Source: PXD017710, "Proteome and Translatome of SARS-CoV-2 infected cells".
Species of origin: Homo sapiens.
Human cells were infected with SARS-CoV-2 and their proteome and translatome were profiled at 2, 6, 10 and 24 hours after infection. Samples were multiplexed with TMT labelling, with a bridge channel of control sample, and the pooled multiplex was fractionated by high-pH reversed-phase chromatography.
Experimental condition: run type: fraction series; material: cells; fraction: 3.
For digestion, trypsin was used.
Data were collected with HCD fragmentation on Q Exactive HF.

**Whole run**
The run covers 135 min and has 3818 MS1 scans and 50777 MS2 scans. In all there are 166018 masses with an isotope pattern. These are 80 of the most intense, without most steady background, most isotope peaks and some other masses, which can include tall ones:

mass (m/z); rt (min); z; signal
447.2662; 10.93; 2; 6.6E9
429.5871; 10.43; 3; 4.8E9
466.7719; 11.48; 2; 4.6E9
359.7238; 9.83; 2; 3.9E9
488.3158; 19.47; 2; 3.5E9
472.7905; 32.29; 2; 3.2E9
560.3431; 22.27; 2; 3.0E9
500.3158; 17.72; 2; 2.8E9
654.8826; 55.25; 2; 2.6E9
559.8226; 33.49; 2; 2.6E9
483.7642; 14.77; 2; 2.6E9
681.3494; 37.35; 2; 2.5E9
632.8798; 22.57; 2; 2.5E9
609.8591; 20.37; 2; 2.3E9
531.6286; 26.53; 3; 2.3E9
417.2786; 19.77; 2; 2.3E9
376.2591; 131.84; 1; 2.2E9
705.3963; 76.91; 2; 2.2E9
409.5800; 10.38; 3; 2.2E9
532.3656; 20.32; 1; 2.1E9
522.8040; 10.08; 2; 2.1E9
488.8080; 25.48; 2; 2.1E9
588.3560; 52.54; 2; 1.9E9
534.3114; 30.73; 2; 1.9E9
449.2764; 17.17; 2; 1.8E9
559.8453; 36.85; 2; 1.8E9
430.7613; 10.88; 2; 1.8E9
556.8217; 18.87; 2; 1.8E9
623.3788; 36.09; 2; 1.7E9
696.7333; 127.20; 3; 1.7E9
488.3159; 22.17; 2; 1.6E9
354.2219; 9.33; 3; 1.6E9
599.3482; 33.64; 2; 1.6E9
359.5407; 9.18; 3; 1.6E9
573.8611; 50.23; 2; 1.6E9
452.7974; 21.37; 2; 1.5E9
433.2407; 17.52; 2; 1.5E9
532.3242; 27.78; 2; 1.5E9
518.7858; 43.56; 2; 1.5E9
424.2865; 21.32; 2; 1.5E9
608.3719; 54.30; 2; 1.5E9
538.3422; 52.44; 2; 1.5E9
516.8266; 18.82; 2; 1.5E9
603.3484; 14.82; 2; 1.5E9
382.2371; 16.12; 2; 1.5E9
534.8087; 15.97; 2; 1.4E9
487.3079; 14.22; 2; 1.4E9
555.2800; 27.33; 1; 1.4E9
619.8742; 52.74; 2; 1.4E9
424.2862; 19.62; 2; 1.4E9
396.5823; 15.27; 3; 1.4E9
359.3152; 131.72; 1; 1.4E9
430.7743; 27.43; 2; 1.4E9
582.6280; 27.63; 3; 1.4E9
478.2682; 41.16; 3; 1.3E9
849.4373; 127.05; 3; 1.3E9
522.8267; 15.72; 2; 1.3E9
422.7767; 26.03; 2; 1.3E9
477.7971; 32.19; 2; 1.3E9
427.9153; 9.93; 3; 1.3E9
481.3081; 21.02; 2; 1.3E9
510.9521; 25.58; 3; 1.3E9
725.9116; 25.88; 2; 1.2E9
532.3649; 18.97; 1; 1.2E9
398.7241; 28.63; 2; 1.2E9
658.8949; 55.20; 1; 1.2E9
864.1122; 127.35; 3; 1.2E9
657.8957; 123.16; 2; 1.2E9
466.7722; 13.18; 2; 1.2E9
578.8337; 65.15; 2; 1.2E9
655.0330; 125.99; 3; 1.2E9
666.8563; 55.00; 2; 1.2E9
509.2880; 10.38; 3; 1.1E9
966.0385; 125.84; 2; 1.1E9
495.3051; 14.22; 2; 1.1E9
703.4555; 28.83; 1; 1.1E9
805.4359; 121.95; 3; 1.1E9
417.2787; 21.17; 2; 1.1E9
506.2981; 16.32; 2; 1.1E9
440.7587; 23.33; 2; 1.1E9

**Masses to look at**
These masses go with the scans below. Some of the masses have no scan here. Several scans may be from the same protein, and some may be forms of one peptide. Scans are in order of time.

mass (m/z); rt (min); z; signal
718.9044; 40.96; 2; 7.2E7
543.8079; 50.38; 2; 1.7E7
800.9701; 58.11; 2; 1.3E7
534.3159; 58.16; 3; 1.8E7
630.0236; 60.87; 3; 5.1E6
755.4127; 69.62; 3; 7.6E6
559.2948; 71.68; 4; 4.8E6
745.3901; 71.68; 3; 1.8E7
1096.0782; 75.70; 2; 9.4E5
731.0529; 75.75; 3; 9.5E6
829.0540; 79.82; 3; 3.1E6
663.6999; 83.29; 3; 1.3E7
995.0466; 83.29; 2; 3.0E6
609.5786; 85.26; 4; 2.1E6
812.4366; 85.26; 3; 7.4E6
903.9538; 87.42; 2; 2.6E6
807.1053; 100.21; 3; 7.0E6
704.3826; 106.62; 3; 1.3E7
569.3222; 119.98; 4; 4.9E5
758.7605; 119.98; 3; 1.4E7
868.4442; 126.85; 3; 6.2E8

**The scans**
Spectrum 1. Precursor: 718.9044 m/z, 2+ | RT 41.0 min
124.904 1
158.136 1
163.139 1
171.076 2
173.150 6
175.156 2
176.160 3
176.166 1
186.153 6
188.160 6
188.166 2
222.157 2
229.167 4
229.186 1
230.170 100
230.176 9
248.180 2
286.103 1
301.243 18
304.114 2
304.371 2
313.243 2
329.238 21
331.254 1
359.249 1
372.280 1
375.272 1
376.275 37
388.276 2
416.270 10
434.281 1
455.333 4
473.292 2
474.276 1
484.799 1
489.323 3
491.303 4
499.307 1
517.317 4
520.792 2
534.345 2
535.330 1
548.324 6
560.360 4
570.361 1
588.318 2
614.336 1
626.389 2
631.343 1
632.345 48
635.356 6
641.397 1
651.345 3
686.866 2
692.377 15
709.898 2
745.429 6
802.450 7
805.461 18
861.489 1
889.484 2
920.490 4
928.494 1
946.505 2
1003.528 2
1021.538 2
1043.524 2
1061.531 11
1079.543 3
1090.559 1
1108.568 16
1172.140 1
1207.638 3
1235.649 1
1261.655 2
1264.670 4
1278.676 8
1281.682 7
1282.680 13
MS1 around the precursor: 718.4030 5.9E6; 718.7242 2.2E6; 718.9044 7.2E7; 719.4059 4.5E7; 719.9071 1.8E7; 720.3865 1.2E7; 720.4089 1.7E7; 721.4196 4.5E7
Assignments:
ion	m/z
y1	376.275
y2	491.303
y3	548.324
y4	635.356
y5	692.377
y6	805.461
y7	920.490
y8	1021.538
y9	1108.568
b1	329.238
b2	416.270
b3	517.317
b4	632.345
b5	745.429
b6	802.450
b7	889.484
b8	946.505
b9	1061.531
y1-NH3	359.249
y2-H2O	473.292
y2-NH3	474.276
y8-H2O	1003.528
y9-H2O	1090.559
b3-H2O	499.307
b4-H2O	614.336
b8-H2O	928.494
b9-H2O	1043.524
a1	301.243
a2	388.276
a3	489.323
a7	861.489
precursor-H2O 2+	709.898
STD-H2O internal	286.103
STD internal	304.114
tag ion	230.170
Hits:
  [TMT6plex]-VSTDLGSGDK[TMT6plex] (99%)
Protein: Protein LZIC (LZIC, Q8WZA0)

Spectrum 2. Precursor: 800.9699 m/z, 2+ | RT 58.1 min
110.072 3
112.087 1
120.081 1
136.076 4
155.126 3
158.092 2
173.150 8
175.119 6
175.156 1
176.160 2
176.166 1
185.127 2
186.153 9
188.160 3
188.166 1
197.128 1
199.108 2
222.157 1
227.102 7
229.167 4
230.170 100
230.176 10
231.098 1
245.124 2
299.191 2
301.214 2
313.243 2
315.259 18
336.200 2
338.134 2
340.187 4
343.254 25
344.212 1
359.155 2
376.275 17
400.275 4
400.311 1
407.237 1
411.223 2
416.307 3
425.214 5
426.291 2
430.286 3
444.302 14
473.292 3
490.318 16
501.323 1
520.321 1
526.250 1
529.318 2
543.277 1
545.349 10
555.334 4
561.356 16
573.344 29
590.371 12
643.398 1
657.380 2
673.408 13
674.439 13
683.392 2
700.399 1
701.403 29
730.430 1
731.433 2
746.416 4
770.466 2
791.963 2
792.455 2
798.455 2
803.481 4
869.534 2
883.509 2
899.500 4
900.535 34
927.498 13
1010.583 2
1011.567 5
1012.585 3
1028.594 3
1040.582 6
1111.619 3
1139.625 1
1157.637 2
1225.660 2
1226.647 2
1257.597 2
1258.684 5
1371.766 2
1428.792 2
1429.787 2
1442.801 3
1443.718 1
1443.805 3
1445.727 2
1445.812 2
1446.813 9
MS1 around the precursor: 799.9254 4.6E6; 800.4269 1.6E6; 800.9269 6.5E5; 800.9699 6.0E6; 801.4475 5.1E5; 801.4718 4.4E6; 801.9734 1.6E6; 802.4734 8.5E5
Assignments:
ion	m/z
y1	376.275
y2	490.318
y3	561.356
y4	674.439
y5	803.481
y6	900.535
y7	1028.594
y8	1157.637
y9	1258.684
b1	343.254
b2	444.302
b3	573.344
b4	701.403
b5	798.455
b6	927.498
b7	1040.582
b8	1111.619
b9	1225.660
y2-NH3	473.292
y6-NH3	883.509
y7-H2O	1010.583
y7-NH3	1011.567
y8-H2O	1139.625
b2-H2O	426.291
b3-H2O	555.334
b4-H2O	683.392
a1	315.259
a2	416.307
a3	545.349
a4	673.408
a5	770.466
a6	899.500
a7	1012.585
precursor-H2O 2+	791.963
precursor-NH3 2+	792.455
LA internal	185.127
PE-CO internal	199.108
PE internal	227.102
TE internal	231.098
PEL internal	340.187
TEQ internal	359.155
PELA internal	411.223
tag ion	230.170
Hits:
  [TMT6plex]-LTEQPELANK[TMT6plex] (99%)
Protein: Dihydrofolate reductase (DHFR, P00374)

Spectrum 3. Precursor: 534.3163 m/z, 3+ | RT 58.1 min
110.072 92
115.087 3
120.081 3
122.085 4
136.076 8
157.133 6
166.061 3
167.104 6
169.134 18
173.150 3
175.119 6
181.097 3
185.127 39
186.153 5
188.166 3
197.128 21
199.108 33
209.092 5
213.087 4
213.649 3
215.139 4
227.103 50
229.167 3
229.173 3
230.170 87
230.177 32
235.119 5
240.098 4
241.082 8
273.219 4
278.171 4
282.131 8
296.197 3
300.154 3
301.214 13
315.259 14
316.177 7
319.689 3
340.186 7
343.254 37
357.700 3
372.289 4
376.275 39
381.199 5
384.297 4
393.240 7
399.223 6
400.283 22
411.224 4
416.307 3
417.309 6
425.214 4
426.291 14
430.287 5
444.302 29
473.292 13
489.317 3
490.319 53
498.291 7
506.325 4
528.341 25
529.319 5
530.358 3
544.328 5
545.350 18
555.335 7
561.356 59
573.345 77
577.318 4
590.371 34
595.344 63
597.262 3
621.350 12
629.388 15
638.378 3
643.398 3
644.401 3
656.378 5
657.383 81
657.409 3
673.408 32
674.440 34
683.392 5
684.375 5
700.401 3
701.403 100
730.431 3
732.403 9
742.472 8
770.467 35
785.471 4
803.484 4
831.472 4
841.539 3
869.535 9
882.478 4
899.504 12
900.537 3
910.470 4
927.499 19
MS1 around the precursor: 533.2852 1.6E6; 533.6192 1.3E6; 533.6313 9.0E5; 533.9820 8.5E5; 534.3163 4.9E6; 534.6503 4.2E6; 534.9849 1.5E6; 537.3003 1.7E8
Same neutral mass as scan 2, in a different charge state and at about the same time. Recurring here: scan 2's b4, b6, y1, y2, y3, y4, y5 and y6.
Assignments:
ion	m/z
y1	376.275
y2	490.319
y3	561.356
y4	674.440
y5	803.484
y6	900.537
b1	343.254
b2	444.302
b3	573.345
b4	701.403
b6	927.499
y2-NH3	473.292
y3-NH3	544.328
y4-NH3	657.409
y5-H2O	785.471
y5-H2O 2+	393.240
b2-H2O	426.291
b3-H2O	555.335
b4-H2O	683.392
b4-NH3	684.375
b6-NH3	910.470
a1	315.259
a2	416.307
a3	545.350
a4	673.408
a6	899.504
PEL internal	340.186
PELA internal	411.224
tag ion	230.170
Hits:
  [TMT6plex]-LTEQPELANK[TMT6plex] (99%)
Protein: Dihydrofolate reductase (DHFR, P00374)

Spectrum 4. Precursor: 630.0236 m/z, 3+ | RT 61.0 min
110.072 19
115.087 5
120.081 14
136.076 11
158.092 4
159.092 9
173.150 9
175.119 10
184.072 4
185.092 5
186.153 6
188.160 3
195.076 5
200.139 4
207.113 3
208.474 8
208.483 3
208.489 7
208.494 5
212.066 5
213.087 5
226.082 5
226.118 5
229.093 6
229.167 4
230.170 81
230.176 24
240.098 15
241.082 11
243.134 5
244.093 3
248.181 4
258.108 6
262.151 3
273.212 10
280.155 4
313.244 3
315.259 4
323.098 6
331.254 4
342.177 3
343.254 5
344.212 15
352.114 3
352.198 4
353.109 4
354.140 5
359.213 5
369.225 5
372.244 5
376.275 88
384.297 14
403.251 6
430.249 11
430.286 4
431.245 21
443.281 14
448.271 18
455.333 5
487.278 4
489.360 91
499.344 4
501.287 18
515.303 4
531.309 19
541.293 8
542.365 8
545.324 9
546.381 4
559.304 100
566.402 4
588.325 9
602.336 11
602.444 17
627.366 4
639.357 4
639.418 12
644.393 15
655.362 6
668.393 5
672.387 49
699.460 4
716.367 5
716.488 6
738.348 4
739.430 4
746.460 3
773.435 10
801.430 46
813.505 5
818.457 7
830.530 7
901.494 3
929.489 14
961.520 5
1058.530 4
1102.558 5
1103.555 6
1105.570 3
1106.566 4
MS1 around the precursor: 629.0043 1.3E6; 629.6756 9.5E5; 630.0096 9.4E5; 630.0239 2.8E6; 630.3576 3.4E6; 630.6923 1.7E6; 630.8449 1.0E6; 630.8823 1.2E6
Assignments:
ion	m/z
y1	376.275
y2	489.360
y3	602.444
y4	716.488
y5	830.530
b1	344.212
b2	431.245
b3	559.304
b4	672.387
b5	801.430
b6	929.489
b7	1058.530
y4-NH3	699.460
y5-NH3	813.505
b3-H2O	541.293
b4-NH3	655.362
a2	403.251
a3	531.309
a4	644.393
a5	773.435
a6	901.494
EN-H2O internal	226.082
NN internal	229.093
EQ-H2O internal	240.098
LE internal	243.134
EN internal	244.093
EQ internal	258.108
NNL internal	342.177
tag ion	230.170
Hits:
  [TMT6plex]-NSQLEQENNLLK[TMT6plex] (99%)
Protein: TSC22 domain family protein 1 (TSC22D1, Q15714)

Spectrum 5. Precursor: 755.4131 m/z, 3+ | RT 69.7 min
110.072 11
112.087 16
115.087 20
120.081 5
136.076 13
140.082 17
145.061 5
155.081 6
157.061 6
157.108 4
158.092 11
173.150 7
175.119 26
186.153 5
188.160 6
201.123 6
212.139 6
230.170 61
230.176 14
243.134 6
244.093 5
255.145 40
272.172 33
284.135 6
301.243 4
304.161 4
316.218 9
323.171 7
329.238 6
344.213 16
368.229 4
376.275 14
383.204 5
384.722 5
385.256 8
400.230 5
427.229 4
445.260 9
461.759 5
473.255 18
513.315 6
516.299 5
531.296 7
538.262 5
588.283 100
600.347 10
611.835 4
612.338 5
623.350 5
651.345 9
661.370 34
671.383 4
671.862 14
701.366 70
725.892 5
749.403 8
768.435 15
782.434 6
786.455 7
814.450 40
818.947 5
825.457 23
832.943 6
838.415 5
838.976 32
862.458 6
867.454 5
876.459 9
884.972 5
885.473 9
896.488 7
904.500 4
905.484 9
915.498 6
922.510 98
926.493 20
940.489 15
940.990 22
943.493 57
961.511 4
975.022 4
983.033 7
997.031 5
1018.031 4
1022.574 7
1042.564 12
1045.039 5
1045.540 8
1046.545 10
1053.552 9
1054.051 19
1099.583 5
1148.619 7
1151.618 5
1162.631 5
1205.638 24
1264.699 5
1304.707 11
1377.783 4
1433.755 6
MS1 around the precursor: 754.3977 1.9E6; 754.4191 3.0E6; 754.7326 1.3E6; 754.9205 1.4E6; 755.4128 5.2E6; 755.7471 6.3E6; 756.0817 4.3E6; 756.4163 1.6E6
Assignments:
ion	m/z
y1	175.119
y2	272.172
y3	385.256
y4	513.315
y5	600.347
y6	671.383
y7	768.435
y7 2+	384.722
y8	825.457
y9	922.510
y9 2+	461.759
y12 2+	611.835
y13 2+	661.370
y14 2+	725.892
y15 2+	782.434
y16 2+	838.976
y17 2+	896.488
b1	344.213
b2	473.255
b3	588.283
b4	701.366
b5	814.450
b6	943.493
b7	1042.564
b8	1099.583
b10 2+	671.862
b14 2+	832.943
b15 2+	876.459
b16 2+	940.489
b17 2+	997.031
y1-H2O	157.108
y1-NH3	158.092
y2-NH3	255.145
y3-NH3	368.229
y9-H2O	904.500
y9-NH3	905.484
y10-NH3 2+	531.296
y11-NH3	1148.619
y12-NH3	1205.638
y13-NH3	1304.707
y14-NH3	1433.755
b15-H2O 2+	867.454
a1	316.218
a2	445.260
a5	786.455
a6	915.498
precursor-H2O 3+	749.403
GS internal	145.061
PG internal	155.081
LE internal	243.134
PGPA internal	323.171
VGSR internal	400.230
PGPASQ internal	538.262
immonium R-NH3	112.087
tag ion	230.170
y12 2+ isotope	612.338
b16 2+ isotope	940.990
Hits:
  [TMT6plex]-NEDLLEVGSRPGPASQLPR (99%)
Protein: Isoform 2 of 28S rRNA (cytosine-C(5))-methyltransferase (NSUN5, Q96P11-2) (or a close relative)

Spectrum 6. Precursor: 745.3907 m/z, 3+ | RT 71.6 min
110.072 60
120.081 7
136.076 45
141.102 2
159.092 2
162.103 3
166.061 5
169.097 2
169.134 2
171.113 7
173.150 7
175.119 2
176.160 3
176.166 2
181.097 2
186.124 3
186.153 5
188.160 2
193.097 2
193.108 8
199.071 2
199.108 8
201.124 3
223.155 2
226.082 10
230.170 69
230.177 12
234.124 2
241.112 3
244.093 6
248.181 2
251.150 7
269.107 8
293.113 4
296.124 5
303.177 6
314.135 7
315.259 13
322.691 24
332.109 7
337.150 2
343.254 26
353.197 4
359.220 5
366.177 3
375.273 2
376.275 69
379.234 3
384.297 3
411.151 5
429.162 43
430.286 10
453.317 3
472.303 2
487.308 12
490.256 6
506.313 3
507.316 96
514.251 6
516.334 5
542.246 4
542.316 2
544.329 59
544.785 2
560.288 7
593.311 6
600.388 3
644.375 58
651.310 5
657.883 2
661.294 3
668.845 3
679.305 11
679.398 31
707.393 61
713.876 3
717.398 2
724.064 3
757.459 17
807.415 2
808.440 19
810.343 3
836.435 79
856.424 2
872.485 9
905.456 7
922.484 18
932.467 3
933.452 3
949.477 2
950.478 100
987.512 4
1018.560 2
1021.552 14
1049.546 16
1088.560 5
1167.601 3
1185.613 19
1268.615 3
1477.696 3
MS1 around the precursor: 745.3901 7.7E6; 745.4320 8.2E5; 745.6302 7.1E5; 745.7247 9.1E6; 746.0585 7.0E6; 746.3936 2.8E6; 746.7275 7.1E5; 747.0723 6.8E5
Assignments:
ion	m/z
y1	376.275
y2	507.316
y3	644.375
y3 2+	322.691
y4	757.459
y4 2+	379.234
y5	872.485
y6	987.512
y7	1088.560
y7 2+	544.785
y8	1185.613
y8 2+	593.311
b1	343.254
b2	430.286
b3	487.308
b4	544.329
b5	707.393
b6	836.435
b7	950.478
b8	1049.546
b12	1477.696
y8-H2O	1167.601
b7-H2O	932.467
b7-NH3	933.452
a1	315.259
a4	516.334
a5	679.398
a6	808.440
a7	922.484
a8	1021.552
PT-CO internal	171.113
PT-H2O internal	181.097
PT internal	199.108
IH-CO internal	223.155
EN-H2O internal	226.082
HM-CO internal	241.112
EN internal	244.093
IH internal	251.150
HM internal	269.107
YE internal	293.113
PTD-H2O internal	296.124
PTD internal	314.135
TDD internal	332.109
DIH internal	366.177
PTDD internal	429.162
PTDDI internal	542.246
PTDDIH internal	679.305
immonium H	110.072
immonium Y	136.076
tag ion	230.170
Hits:
  [TMT6plex]-ISGGYENVPTDDIHMK[TMT6plex] (99%)
Protein: Procollagen-lysine,2-oxoglutarate 5-dioxygenase 2 (PLOD2, O00469)

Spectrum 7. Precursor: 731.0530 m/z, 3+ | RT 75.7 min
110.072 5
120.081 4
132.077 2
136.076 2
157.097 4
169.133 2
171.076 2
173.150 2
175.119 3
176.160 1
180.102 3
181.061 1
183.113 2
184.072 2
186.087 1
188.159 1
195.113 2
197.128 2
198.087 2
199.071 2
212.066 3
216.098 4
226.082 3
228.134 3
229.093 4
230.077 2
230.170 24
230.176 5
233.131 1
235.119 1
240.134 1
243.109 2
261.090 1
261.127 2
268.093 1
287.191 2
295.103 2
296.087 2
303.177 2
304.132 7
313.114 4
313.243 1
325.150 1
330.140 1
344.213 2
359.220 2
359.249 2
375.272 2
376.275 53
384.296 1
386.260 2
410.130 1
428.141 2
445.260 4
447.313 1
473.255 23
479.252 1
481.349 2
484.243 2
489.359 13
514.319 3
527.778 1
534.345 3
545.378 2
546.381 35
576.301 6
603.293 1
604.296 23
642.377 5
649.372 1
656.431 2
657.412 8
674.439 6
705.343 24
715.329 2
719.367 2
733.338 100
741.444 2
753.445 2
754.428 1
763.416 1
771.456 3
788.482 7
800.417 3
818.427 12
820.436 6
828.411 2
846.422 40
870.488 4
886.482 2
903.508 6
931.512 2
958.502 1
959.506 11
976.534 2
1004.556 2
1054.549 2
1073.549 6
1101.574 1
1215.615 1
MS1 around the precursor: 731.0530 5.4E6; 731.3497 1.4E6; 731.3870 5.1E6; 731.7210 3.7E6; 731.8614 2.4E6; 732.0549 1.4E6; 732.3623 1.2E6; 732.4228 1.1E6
Assignments:
ion	m/z
y1	376.275
y2	489.359
y3	546.381
y4	674.439
y5	788.482
y6	903.508
y7	1004.556
b1	287.191
b2	344.213
b3	473.255
b4	604.296
b5	733.338
b6	846.422
b7	959.506
b8	1073.549
y1-NH3	359.249
y4-H2O	656.431
y4-NH3	657.412
y5-NH3	771.456
y6-NH3	886.482
y8-NH3	1101.574
y9-NH3	1215.615
b5-H2O	715.329
b6-H2O	828.411
a3	445.260
a4	576.301
a5	705.343
a6	818.427
a7	931.512
QG internal	186.087
NT-H2O internal	198.087
NT internal	216.098
LN internal	228.134
NN internal	229.093
DN internal	230.077
NQ internal	243.109
EM internal	261.090
NNT internal	330.140
tag ion	230.170
Hits:
  [TMT6plex]-GGEMEILNNTDNQGIK[TMT6plex] (99%)
Protein: Ras GTPase-activating-like protein IQGAP2 (IQGAP2, Q13576)

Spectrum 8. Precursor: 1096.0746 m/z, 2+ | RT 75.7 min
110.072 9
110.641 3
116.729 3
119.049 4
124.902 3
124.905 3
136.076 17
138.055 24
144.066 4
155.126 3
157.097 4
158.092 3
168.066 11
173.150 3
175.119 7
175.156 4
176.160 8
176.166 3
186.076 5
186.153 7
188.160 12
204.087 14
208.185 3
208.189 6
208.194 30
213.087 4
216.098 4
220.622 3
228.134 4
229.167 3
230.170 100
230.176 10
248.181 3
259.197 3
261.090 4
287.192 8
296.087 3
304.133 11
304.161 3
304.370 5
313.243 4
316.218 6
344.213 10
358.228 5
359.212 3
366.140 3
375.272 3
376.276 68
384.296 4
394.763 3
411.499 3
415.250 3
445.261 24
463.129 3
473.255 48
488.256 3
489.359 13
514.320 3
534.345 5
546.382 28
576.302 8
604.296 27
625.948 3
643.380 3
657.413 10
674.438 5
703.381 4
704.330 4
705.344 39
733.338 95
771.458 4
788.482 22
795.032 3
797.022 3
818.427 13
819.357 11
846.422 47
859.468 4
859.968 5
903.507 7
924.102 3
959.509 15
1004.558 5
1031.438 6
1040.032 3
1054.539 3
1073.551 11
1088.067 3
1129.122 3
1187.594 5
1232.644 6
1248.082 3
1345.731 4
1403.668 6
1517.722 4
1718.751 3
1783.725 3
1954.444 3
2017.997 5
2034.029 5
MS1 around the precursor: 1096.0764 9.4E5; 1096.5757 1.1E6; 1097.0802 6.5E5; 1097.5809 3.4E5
The same neutral mass as scan 7, at another charge and at about the same time. Shared peaks include that scan's b8, y1, y2, y3, y4, y5, y6 and y7.
Assignments:
ion	m/z
y1	376.276
y2	489.359
y3	546.382
y4	674.438
y5	788.482
y6	903.507
y7	1004.558
y9	1232.644
y10	1345.731
b1	287.192
b2	344.213
b3	473.255
b4	604.296
b5	733.338
b6	846.422
b7	959.509
b8	1073.551
b9	1187.594
b11	1403.668
b12	1517.722
y4-NH3	657.413
y5-NH3	771.458
a1	259.197
a2	316.218
a3	445.261
a4	576.302
a5	705.344
a6	818.427
NT internal	216.098
LN internal	228.134
EM internal	261.090
tag ion	230.170
Hits:
  [TMT6plex]-GGEMEILNNTDNQGIK[TMT6plex] (99%)
Protein: Ras GTPase-activating-like protein IQGAP2 (IQGAP2, Q13576)

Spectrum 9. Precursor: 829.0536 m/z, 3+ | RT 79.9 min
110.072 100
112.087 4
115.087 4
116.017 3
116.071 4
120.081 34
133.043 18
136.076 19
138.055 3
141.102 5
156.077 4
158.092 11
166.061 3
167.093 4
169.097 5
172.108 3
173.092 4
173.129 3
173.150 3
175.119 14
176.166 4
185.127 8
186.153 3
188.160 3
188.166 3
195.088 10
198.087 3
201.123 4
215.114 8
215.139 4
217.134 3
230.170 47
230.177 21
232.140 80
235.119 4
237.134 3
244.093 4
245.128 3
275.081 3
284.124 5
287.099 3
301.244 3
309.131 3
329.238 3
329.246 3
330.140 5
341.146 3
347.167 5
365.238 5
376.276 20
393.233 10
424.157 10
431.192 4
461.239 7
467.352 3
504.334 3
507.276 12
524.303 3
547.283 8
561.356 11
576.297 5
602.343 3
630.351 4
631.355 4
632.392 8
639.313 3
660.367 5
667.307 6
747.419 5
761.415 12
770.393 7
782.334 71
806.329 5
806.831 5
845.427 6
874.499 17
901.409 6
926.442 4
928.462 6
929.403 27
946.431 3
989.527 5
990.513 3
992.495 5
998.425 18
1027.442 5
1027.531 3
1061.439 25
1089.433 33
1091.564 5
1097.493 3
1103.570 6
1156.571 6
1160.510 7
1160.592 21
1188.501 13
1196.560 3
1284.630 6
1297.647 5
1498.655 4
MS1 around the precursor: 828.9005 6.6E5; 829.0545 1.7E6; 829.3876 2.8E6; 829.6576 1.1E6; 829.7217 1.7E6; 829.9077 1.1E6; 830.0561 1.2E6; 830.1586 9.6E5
Assignments:
ion	m/z
y1	175.119
y2	232.140
y3	347.167
y5	547.283
y6	660.367
y7	761.415
y8	874.499
y9	989.527
y10	1103.570
y11	1160.592
y12	1297.647
b1	393.233
b2	507.276
b3	667.307
b4	782.334
b5	929.403
b6	1089.433
b7	1188.501
b11 2+	806.329
y1-NH3	158.092
y2-NH3	215.114
y3-NH3	330.140
y16-NH3 2+	901.409
a1	365.238
a3	639.313
a6	1061.439
a7	1160.510
HG-CO internal	167.093
TV-CO internal	173.129
HG internal	195.088
TV internal	201.123
IT internal	215.139
VH internal	237.134
NC[Carbamidomethyl] internal	275.081
GND internal	287.099
HGN internal	309.131
HGND internal	424.157
immonium H	110.072
immonium R-NH3	112.087
immonium F	120.081
immonium C(cam)	133.043
immonium Y	136.076
tag ion	230.170
b11 2+ isotope	806.831
Hits:
  [TMT6plex]-YNC[Carbamidomethyl]DFC[Carbamidomethyl]VHGNDITLTVDGR (99%)
Protein: Ethanolamine-phosphate cytidylyltransferase (PCYT2, Q99447)
Apparently also in the isolation window: [TMT6plex]-VYYDGTVEQHPFGEAAYPADGADAGQK[TMT6plex]/4 at m/z 829.41, with y1 376.276, y2 504.334, y3 561.356, y4 632.392, y5 747.419, b4 770.393, b6 928.462, b7 1027.531, b8 1156.571, b9 1284.630

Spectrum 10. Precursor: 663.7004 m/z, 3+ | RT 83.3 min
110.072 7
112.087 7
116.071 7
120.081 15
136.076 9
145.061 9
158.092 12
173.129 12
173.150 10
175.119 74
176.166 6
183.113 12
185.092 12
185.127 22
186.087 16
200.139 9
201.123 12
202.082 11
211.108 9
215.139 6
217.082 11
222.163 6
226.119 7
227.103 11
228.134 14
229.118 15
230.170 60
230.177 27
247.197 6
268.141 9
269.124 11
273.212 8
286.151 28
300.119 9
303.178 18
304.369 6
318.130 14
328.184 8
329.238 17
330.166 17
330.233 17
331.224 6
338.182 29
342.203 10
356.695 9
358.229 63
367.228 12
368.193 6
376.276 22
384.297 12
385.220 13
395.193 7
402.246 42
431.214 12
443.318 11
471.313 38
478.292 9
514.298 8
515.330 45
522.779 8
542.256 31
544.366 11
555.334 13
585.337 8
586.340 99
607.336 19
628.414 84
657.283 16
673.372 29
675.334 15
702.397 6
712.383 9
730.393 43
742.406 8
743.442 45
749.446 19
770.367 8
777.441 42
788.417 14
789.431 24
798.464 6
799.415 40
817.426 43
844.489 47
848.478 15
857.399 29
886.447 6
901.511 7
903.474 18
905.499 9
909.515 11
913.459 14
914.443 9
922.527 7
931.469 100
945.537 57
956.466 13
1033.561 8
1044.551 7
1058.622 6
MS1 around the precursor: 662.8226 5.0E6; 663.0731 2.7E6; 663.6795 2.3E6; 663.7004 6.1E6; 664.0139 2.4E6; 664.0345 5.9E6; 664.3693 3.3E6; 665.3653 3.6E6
Assignments:
ion	m/z
y1	175.119
y2	303.178
y3	402.246
y4	515.330
y5	628.414
y6	743.442
y7	844.489
y8	945.537
y9	1058.622
b1	358.229
b2	471.313
b3	586.340
b4	673.372
b5	730.393
b6	817.426
b7	931.469
b8	1044.551
y1-NH3	158.092
y2-NH3	286.151
y3-NH3	385.220
b5-H2O	712.383
b6-H2O	799.415
b7-H2O	913.459
b7-NH3	914.443
a1	330.233
a2	443.318
a5	702.397
a6	789.431
a7	903.474
SG internal	145.061
NL-CO internal	200.139
ID-CO internal	201.123
SN internal	202.082
LT internal	215.139
TD internal	217.082
NL internal	228.134
ID internal	229.118
TTD-H2O internal	300.119
TTD internal	318.130
TDL internal	330.166
DLI internal	342.203
LTTD internal	431.214
immonium R-NH3	112.087
tag ion	230.170
Hits:
  [TMT6plex]-QIDSGSNLTTDLIVQR (99%)
Protein: Ethanolamine-phosphate cytidylyltransferase (PCYT2, Q99447)

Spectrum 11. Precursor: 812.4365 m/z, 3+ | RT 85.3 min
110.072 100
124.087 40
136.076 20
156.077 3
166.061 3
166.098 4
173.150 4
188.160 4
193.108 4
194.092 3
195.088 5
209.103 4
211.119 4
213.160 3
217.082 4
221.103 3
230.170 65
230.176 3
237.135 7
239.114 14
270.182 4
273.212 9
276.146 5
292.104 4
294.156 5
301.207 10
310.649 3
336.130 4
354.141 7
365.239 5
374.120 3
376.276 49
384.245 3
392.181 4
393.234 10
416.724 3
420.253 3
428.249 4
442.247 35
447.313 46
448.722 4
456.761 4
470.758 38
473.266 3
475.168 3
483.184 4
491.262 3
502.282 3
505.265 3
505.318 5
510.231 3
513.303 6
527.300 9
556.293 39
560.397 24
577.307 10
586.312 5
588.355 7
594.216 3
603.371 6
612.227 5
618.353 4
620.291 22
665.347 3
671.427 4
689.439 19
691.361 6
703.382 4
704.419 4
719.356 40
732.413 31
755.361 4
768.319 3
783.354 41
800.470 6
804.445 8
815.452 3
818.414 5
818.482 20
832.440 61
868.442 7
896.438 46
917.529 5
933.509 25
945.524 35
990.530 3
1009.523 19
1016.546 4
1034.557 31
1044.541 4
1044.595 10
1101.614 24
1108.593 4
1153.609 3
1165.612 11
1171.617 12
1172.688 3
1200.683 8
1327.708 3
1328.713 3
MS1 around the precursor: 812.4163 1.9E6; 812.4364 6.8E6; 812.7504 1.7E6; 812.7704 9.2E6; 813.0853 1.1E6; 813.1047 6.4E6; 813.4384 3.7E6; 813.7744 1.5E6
Assignments:
ion	m/z
y1	376.276
y2	447.313
y3	560.397
y4	689.439
y5	818.482
y6	933.509
y7	1034.557
y8	1171.617
y8 2+	586.312
y10	1327.708
b1	301.207
b3	505.265
b4	620.291
b5	783.354
b6	896.438
b7	1009.523
b8	1108.593
b9	1165.612
y4-H2O	671.427
y5-H2O	800.470
y7-H2O	1016.546
y8-H2O	1153.609
y8-H2O 2+	577.307
b2-CH4SO	384.245
b4-CH4SO	556.293
b5-CH4SO	719.356
b6-CH4SO	832.440
b7-CH4SO	945.524
b8-CH4SO	1044.595
b9-CH4SO	1101.614
b10-CH4SO	1200.683
a1	273.212
a2	420.253
a5	755.361
a6	868.442
HT-CO internal	211.119
IV internal	213.160
TD internal	217.082
HT-H2O internal	221.103
VH internal	237.135
HT internal	239.114
IVG internal	270.182
GVH internal	294.156
HTD-H2O internal	336.130
HTD internal	354.141
DEE internal	374.120
DYL internal	392.181
TDEE internal	475.168
HTDE internal	483.184
immonium H	110.072
immonium Y	136.076
tag ion	230.170
y10 isotope	1328.713
Hits:
  [TMT6plex]-AM[Oxidation]GDYLIVGVHTDEEIAK[TMT6plex] (99%)
Protein: Ethanolamine-phosphate cytidylyltransferase (PCYT2, Q99447)

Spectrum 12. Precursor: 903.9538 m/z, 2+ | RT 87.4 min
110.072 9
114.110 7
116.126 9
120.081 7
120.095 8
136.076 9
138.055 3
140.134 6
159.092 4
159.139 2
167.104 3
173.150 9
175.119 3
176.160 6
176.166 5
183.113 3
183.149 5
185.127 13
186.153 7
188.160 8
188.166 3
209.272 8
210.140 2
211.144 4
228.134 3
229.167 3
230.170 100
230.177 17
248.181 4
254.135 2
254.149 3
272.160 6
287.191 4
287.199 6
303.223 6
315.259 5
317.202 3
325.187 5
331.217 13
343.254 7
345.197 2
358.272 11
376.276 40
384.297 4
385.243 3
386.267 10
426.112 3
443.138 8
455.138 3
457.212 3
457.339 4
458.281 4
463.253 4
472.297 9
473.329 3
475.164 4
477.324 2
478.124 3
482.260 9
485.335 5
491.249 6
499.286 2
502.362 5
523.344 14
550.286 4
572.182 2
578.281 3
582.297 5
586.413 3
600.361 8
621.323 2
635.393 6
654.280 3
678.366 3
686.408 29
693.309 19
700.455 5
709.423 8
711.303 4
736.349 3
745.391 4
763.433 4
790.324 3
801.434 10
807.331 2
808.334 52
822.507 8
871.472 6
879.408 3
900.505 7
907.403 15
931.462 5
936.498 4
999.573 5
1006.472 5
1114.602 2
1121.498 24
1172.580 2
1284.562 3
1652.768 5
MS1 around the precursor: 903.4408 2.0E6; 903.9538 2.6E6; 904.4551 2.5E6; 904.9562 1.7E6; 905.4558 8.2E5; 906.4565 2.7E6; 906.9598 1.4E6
Assignments:
ion	m/z
y1	376.276
y2	523.344
y3	686.408
y4	801.434
y5	900.505
y6	999.573
y7	1114.602
b1	331.217
b2	491.249
b3	578.281
b4	693.309
b5	808.334
b6	907.403
b7	1006.472
b8	1121.498
b9	1284.562
b5-H2O	790.324
a1	303.223
a2	463.253
a3	550.286
a6	879.408
C[Carbamidomethyl]SDD internal	478.124
immonium F	120.081
immonium Y	136.076
tag ion	230.170
Hits:
  [TMT6plex]-TC[Carbamidomethyl]SDDVVDYFK[TMT6plex] (99%)
Protein: Isoform 2 of 28S rRNA (cytosine-C(5))-methyltransferase (NSUN5, Q96P11-2) (or a close relative)

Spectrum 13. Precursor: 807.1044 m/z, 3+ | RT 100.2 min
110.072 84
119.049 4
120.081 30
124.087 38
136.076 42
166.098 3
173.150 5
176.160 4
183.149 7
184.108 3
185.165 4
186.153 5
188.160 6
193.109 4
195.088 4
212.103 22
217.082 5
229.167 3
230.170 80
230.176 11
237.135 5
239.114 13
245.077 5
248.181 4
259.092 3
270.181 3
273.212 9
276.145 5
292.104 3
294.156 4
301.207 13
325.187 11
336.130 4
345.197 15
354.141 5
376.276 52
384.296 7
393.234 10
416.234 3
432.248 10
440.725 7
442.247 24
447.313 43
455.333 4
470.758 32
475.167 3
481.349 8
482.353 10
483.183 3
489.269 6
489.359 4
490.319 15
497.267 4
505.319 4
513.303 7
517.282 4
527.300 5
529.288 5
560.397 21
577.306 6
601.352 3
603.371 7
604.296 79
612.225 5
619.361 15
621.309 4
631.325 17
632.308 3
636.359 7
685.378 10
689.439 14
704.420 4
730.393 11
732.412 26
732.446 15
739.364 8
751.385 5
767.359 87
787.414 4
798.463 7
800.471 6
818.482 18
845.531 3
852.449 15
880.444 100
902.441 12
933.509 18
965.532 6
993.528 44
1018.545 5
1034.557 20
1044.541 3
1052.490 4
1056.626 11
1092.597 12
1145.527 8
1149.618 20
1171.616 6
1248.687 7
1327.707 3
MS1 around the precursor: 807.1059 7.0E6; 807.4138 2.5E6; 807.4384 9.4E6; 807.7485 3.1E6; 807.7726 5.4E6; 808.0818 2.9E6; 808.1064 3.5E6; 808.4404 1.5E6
Relative to scan 11, the neutral mass is about 16.00 Da lighter. Shared peaks include that scan's y2, y3, y4, y5, y6, y7, y8 and y10. Moved by the same mass: that scan's b3 to 489.269, b4 to 604.296, b5 to 767.359, b6 to 880.444, b7 to 993.528.
Assignments:
ion	m/z
y1	376.276
y2	447.313
y3	560.397
y4	689.439
y5	818.482
y6	933.509
y7	1034.557
y8	1171.616
y10	1327.707
b1	301.207
b2	432.248
b3	489.269
b4	604.296
b5	767.359
b6	880.444
b7	993.528
b8	1092.597
b9	1149.618
b10	1248.687
y5-H2O	800.471
y8-H2O 2+	577.306
a1	273.212
a5	739.364
a6	852.449
a7	965.532
TD internal	217.082
VH internal	237.135
HT internal	239.114
DE internal	245.077
EE internal	259.092
IVG internal	270.181
GVH internal	294.156
HTD-H2O internal	336.130
HTD internal	354.141
TDEE internal	475.167
HTDE internal	483.183
immonium H	110.072
immonium Y	136.076
tag ion	230.170
Hits:
  [TMT6plex]-AMGDYLIVGVHTDEEIAK[TMT6plex] (99%)
Protein: Ethanolamine-phosphate cytidylyltransferase (PCYT2, Q99447)

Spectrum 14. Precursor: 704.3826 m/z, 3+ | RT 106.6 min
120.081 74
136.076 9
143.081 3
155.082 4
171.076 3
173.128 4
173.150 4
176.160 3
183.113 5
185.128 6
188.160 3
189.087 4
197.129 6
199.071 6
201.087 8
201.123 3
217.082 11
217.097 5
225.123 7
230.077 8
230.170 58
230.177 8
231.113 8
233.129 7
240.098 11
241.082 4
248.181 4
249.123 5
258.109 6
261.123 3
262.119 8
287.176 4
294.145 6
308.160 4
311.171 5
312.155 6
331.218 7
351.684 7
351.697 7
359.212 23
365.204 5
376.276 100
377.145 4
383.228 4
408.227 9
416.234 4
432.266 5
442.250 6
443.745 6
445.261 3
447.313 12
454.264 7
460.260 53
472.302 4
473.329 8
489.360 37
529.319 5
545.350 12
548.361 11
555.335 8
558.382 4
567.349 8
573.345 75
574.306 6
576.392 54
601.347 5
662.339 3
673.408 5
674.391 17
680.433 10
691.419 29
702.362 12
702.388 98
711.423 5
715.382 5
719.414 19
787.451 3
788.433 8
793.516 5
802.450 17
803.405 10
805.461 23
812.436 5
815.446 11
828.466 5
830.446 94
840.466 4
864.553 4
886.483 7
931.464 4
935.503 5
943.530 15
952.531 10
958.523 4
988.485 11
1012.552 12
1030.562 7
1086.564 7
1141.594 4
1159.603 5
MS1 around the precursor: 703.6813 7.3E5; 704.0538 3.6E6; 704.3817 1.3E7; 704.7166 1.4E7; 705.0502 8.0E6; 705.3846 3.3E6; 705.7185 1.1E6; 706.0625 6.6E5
Assignments:
ion	m/z
y1	376.276
y2	489.360
y3	576.392
y4	691.419
y5	805.461
y6	952.531
b1	359.212
b2	460.260
b3	573.345
b4	702.388
b5	830.446
b6	943.530
b7	1030.562
b8	1159.603
y3-H2O	558.382
y4-H2O	673.408
y4-NH3	674.391
y5-H2O	787.451
y5-NH3	788.433
y6-NH3	935.503
b2-H2O	442.250
b3-H2O	555.335
b5-H2O	812.436
b7-H2O	1012.552
b8-H2O	1141.594
a1	331.218
a2	432.266
a3	545.350
a5	802.450
LS-CO internal	173.128
LS-H2O internal	183.113
SE-CO internal	189.087
SE-H2O internal	199.071
LS internal	201.123
SE internal	217.082
ND internal	230.077
EQ-H2O internal	240.098
EQ internal	258.109
FN internal	262.119
FND internal	377.145
immonium F	120.081
tag ion	230.170
Hits:
  [TMT6plex]-ETLEQLSEFNDSLK[TMT6plex] (99%)
Protein: Protein LZIC (LZIC, Q8WZA0)

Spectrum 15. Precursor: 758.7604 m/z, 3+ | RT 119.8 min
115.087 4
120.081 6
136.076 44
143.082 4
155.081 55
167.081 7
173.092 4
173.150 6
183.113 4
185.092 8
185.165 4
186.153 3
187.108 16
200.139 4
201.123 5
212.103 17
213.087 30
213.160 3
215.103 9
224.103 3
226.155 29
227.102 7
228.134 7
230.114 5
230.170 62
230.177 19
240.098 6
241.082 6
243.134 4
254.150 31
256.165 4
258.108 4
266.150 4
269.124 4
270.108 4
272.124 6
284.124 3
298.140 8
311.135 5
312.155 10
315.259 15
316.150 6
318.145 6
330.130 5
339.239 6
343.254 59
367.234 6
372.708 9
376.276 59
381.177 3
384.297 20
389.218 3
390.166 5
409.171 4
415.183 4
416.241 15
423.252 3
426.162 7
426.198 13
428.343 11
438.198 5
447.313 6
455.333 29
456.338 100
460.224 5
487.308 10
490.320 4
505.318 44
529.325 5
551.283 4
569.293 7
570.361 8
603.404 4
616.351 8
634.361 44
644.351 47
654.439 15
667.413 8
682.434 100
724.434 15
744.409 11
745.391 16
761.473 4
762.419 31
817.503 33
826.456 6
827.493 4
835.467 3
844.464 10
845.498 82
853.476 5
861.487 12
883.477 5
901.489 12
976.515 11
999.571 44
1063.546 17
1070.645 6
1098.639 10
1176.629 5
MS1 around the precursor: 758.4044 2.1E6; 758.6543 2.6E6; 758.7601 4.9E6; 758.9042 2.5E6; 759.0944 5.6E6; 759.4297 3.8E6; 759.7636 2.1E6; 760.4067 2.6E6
Assignments:
ion	m/z
y1	376.276
y2	505.318
y3	634.361
y4	762.419
y5	861.487
y6	976.515
y7	1063.546
y8	1176.629
b1	343.254
b2	456.338
b4	682.434
b5	845.498
b7	999.571
b8	1098.639
y2-H2O	487.308
y3-H2O	616.351
y4-H2O	744.409
y4-NH3	745.391
y4-H2O 2+	372.708
y5-NH3	844.464
b5-H2O	827.493
a1	315.259
a2	428.343
a4	654.439
a5	817.503
a8	1070.645
PG internal	155.081
LS-H2O internal	183.113
VL-CO internal	185.165
DV-CO internal	187.108
VQ-CO internal	200.139
LS internal	201.123
VL internal	213.160
DV internal	215.103
PE internal	227.102
VQ internal	228.134
QE-CO internal	230.114
QE-H2O internal	240.098
PGV internal	254.150
QE internal	258.108
LSD-H2O internal	298.140
LSD internal	316.150
YPG internal	318.145
PGVL internal	367.234
PEY internal	390.166
PGVLSD internal	569.293
immonium Y	136.076
tag ion	230.170
Hits:
  [TMT6plex]-LLPEYPGVLSDVQEEK[TMT6plex] (99%)
Protein: Dihydrofolate reductase (DHFR, P00374)

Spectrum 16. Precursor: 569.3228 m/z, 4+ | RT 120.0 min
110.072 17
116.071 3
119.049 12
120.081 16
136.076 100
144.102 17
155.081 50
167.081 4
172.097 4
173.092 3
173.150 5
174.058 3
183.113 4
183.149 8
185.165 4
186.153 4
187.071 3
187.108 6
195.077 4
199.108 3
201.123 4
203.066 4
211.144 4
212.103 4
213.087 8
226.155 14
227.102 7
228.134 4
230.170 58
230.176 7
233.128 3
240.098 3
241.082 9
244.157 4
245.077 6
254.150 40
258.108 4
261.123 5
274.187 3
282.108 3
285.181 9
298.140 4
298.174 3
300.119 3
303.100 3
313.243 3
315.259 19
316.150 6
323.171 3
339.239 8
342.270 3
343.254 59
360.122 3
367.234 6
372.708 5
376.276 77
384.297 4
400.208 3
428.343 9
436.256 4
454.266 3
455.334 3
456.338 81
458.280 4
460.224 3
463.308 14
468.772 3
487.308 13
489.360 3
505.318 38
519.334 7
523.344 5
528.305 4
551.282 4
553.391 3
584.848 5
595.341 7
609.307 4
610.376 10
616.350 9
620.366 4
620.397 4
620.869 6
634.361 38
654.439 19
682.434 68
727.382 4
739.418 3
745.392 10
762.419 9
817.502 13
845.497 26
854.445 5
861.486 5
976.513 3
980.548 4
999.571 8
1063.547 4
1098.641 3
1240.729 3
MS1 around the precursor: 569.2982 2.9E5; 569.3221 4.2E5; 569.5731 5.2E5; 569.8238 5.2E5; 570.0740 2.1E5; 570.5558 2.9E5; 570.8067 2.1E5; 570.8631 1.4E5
The same neutral mass as scan 15, in a different charge state and at about the same time. Recurring here: that scan's b8, y1, y2, y3, y4, y5, y6 and y7.
Assignments:
ion	m/z
y1	376.276
y2	505.318
y3	634.361
y4	762.419
y5	861.486
y6	976.513
y7	1063.547
b1	343.254
b2	456.338
b3	553.391
b4	682.434
b5	845.497
b7	999.571
b8	1098.641
y2-H2O	487.308
y2-H2O 2+	244.157
y3-H2O	616.350
y4-NH3	745.392
y4-H2O 2+	372.708
a1	315.259
a2	428.343
a4	654.439
a5	817.502
PG internal	155.081
LS-H2O internal	183.113
LP-CO internal	183.149
PE-CO internal	199.108
LS internal	201.123
SD internal	203.066
LP internal	211.144
PE internal	227.102
VQ internal	228.134
YP-CO internal	233.128
QE-H2O internal	240.098
PGV internal	254.150
QE internal	258.108
YP internal	261.123
LSD-H2O internal	298.140
LSD internal	316.150
PGVL internal	367.234
PGVLS internal	454.266
immonium Y	136.076
tag ion	230.170
Hits:
  [TMT6plex]-LLPEYPGVLSDVQEEK[TMT6plex] (99%)
Protein: Dihydrofolate reductase (DHFR, P00374)

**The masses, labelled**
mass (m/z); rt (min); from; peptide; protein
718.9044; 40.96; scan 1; [TMT6plex]-VSTDLGSGDK[TMT6plex]; LZIC
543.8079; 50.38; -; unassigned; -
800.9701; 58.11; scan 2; [TMT6plex]-LTEQPELANK[TMT6plex]; DHFR
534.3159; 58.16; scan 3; [TMT6plex]-LTEQPELANK[TMT6plex]; DHFR
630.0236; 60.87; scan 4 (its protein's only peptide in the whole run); [TMT6plex]-NSQLEQENNLLK[TMT6plex]; TSC22D1 (rests on one peptide)
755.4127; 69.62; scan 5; [TMT6plex]-NEDLLEVGSRPGPASQLPR; NSUN5 (or a close relative)
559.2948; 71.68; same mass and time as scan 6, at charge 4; [TMT6plex]-ISGGYENVPTDDIHMK[TMT6plex]; PLOD2
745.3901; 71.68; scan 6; [TMT6plex]-ISGGYENVPTDDIHMK[TMT6plex]; PLOD2
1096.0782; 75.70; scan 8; [TMT6plex]-GGEMEILNNTDNQGIK[TMT6plex]; IQGAP2
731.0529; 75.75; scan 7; [TMT6plex]-GGEMEILNNTDNQGIK[TMT6plex]; IQGAP2
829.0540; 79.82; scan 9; [TMT6plex]-YNC[Carbamidomethyl]DFC[Carbamidomethyl]VHGNDITLTVDGR; PCYT2
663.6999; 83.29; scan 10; [TMT6plex]-QIDSGSNLTTDLIVQR; PCYT2
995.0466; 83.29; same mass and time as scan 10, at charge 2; [TMT6plex]-QIDSGSNLTTDLIVQR; PCYT2
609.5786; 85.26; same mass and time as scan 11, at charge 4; [TMT6plex]-AM[Oxidation]GDYLIVGVHTDEEIAK[TMT6plex]; PCYT2
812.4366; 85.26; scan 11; [TMT6plex]-AM[Oxidation]GDYLIVGVHTDEEIAK[TMT6plex]; PCYT2
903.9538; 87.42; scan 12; [TMT6plex]-TC[Carbamidomethyl]SDDVVDYFK[TMT6plex]; NSUN5 (or a close relative)
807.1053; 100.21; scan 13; [TMT6plex]-AMGDYLIVGVHTDEEIAK[TMT6plex]; PCYT2
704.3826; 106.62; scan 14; [TMT6plex]-ETLEQLSEFNDSLK[TMT6plex]; LZIC
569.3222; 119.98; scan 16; [TMT6plex]-LLPEYPGVLSDVQEEK[TMT6plex]; DHFR
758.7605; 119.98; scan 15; [TMT6plex]-LLPEYPGVLSDVQEEK[TMT6plex]; DHFR
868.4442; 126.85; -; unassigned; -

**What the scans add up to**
- Scans 1 and 14: 2 peptides of Protein LZIC (LZIC, Q8WZA0). These scans cover residues 48-61 and 167-176 of its 190 residues.
- Scans 2, 3, 15 and 16: 2 peptides of Dihydrofolate reductase (DHFR, P00374). These scans cover residues 100-109 and 159-174 of its 187 residues.
- Scans 5 and 12: 2 peptides of Isoform 2 of 28S rRNA (cytosine-C(5))-methyltransferase (NSUN5, Q96P11-2). These scans cover residues 118-136 and 145-155 of its 466 residues. Each could also come from a close relative.
- Scans 9, 10, 11 and 13: 3 peptides of Ethanolamine-phosphate cytidylyltransferase (PCYT2, Q99447). These scans cover residues 47-64, 105-123 and 333-348 of its 389 residues.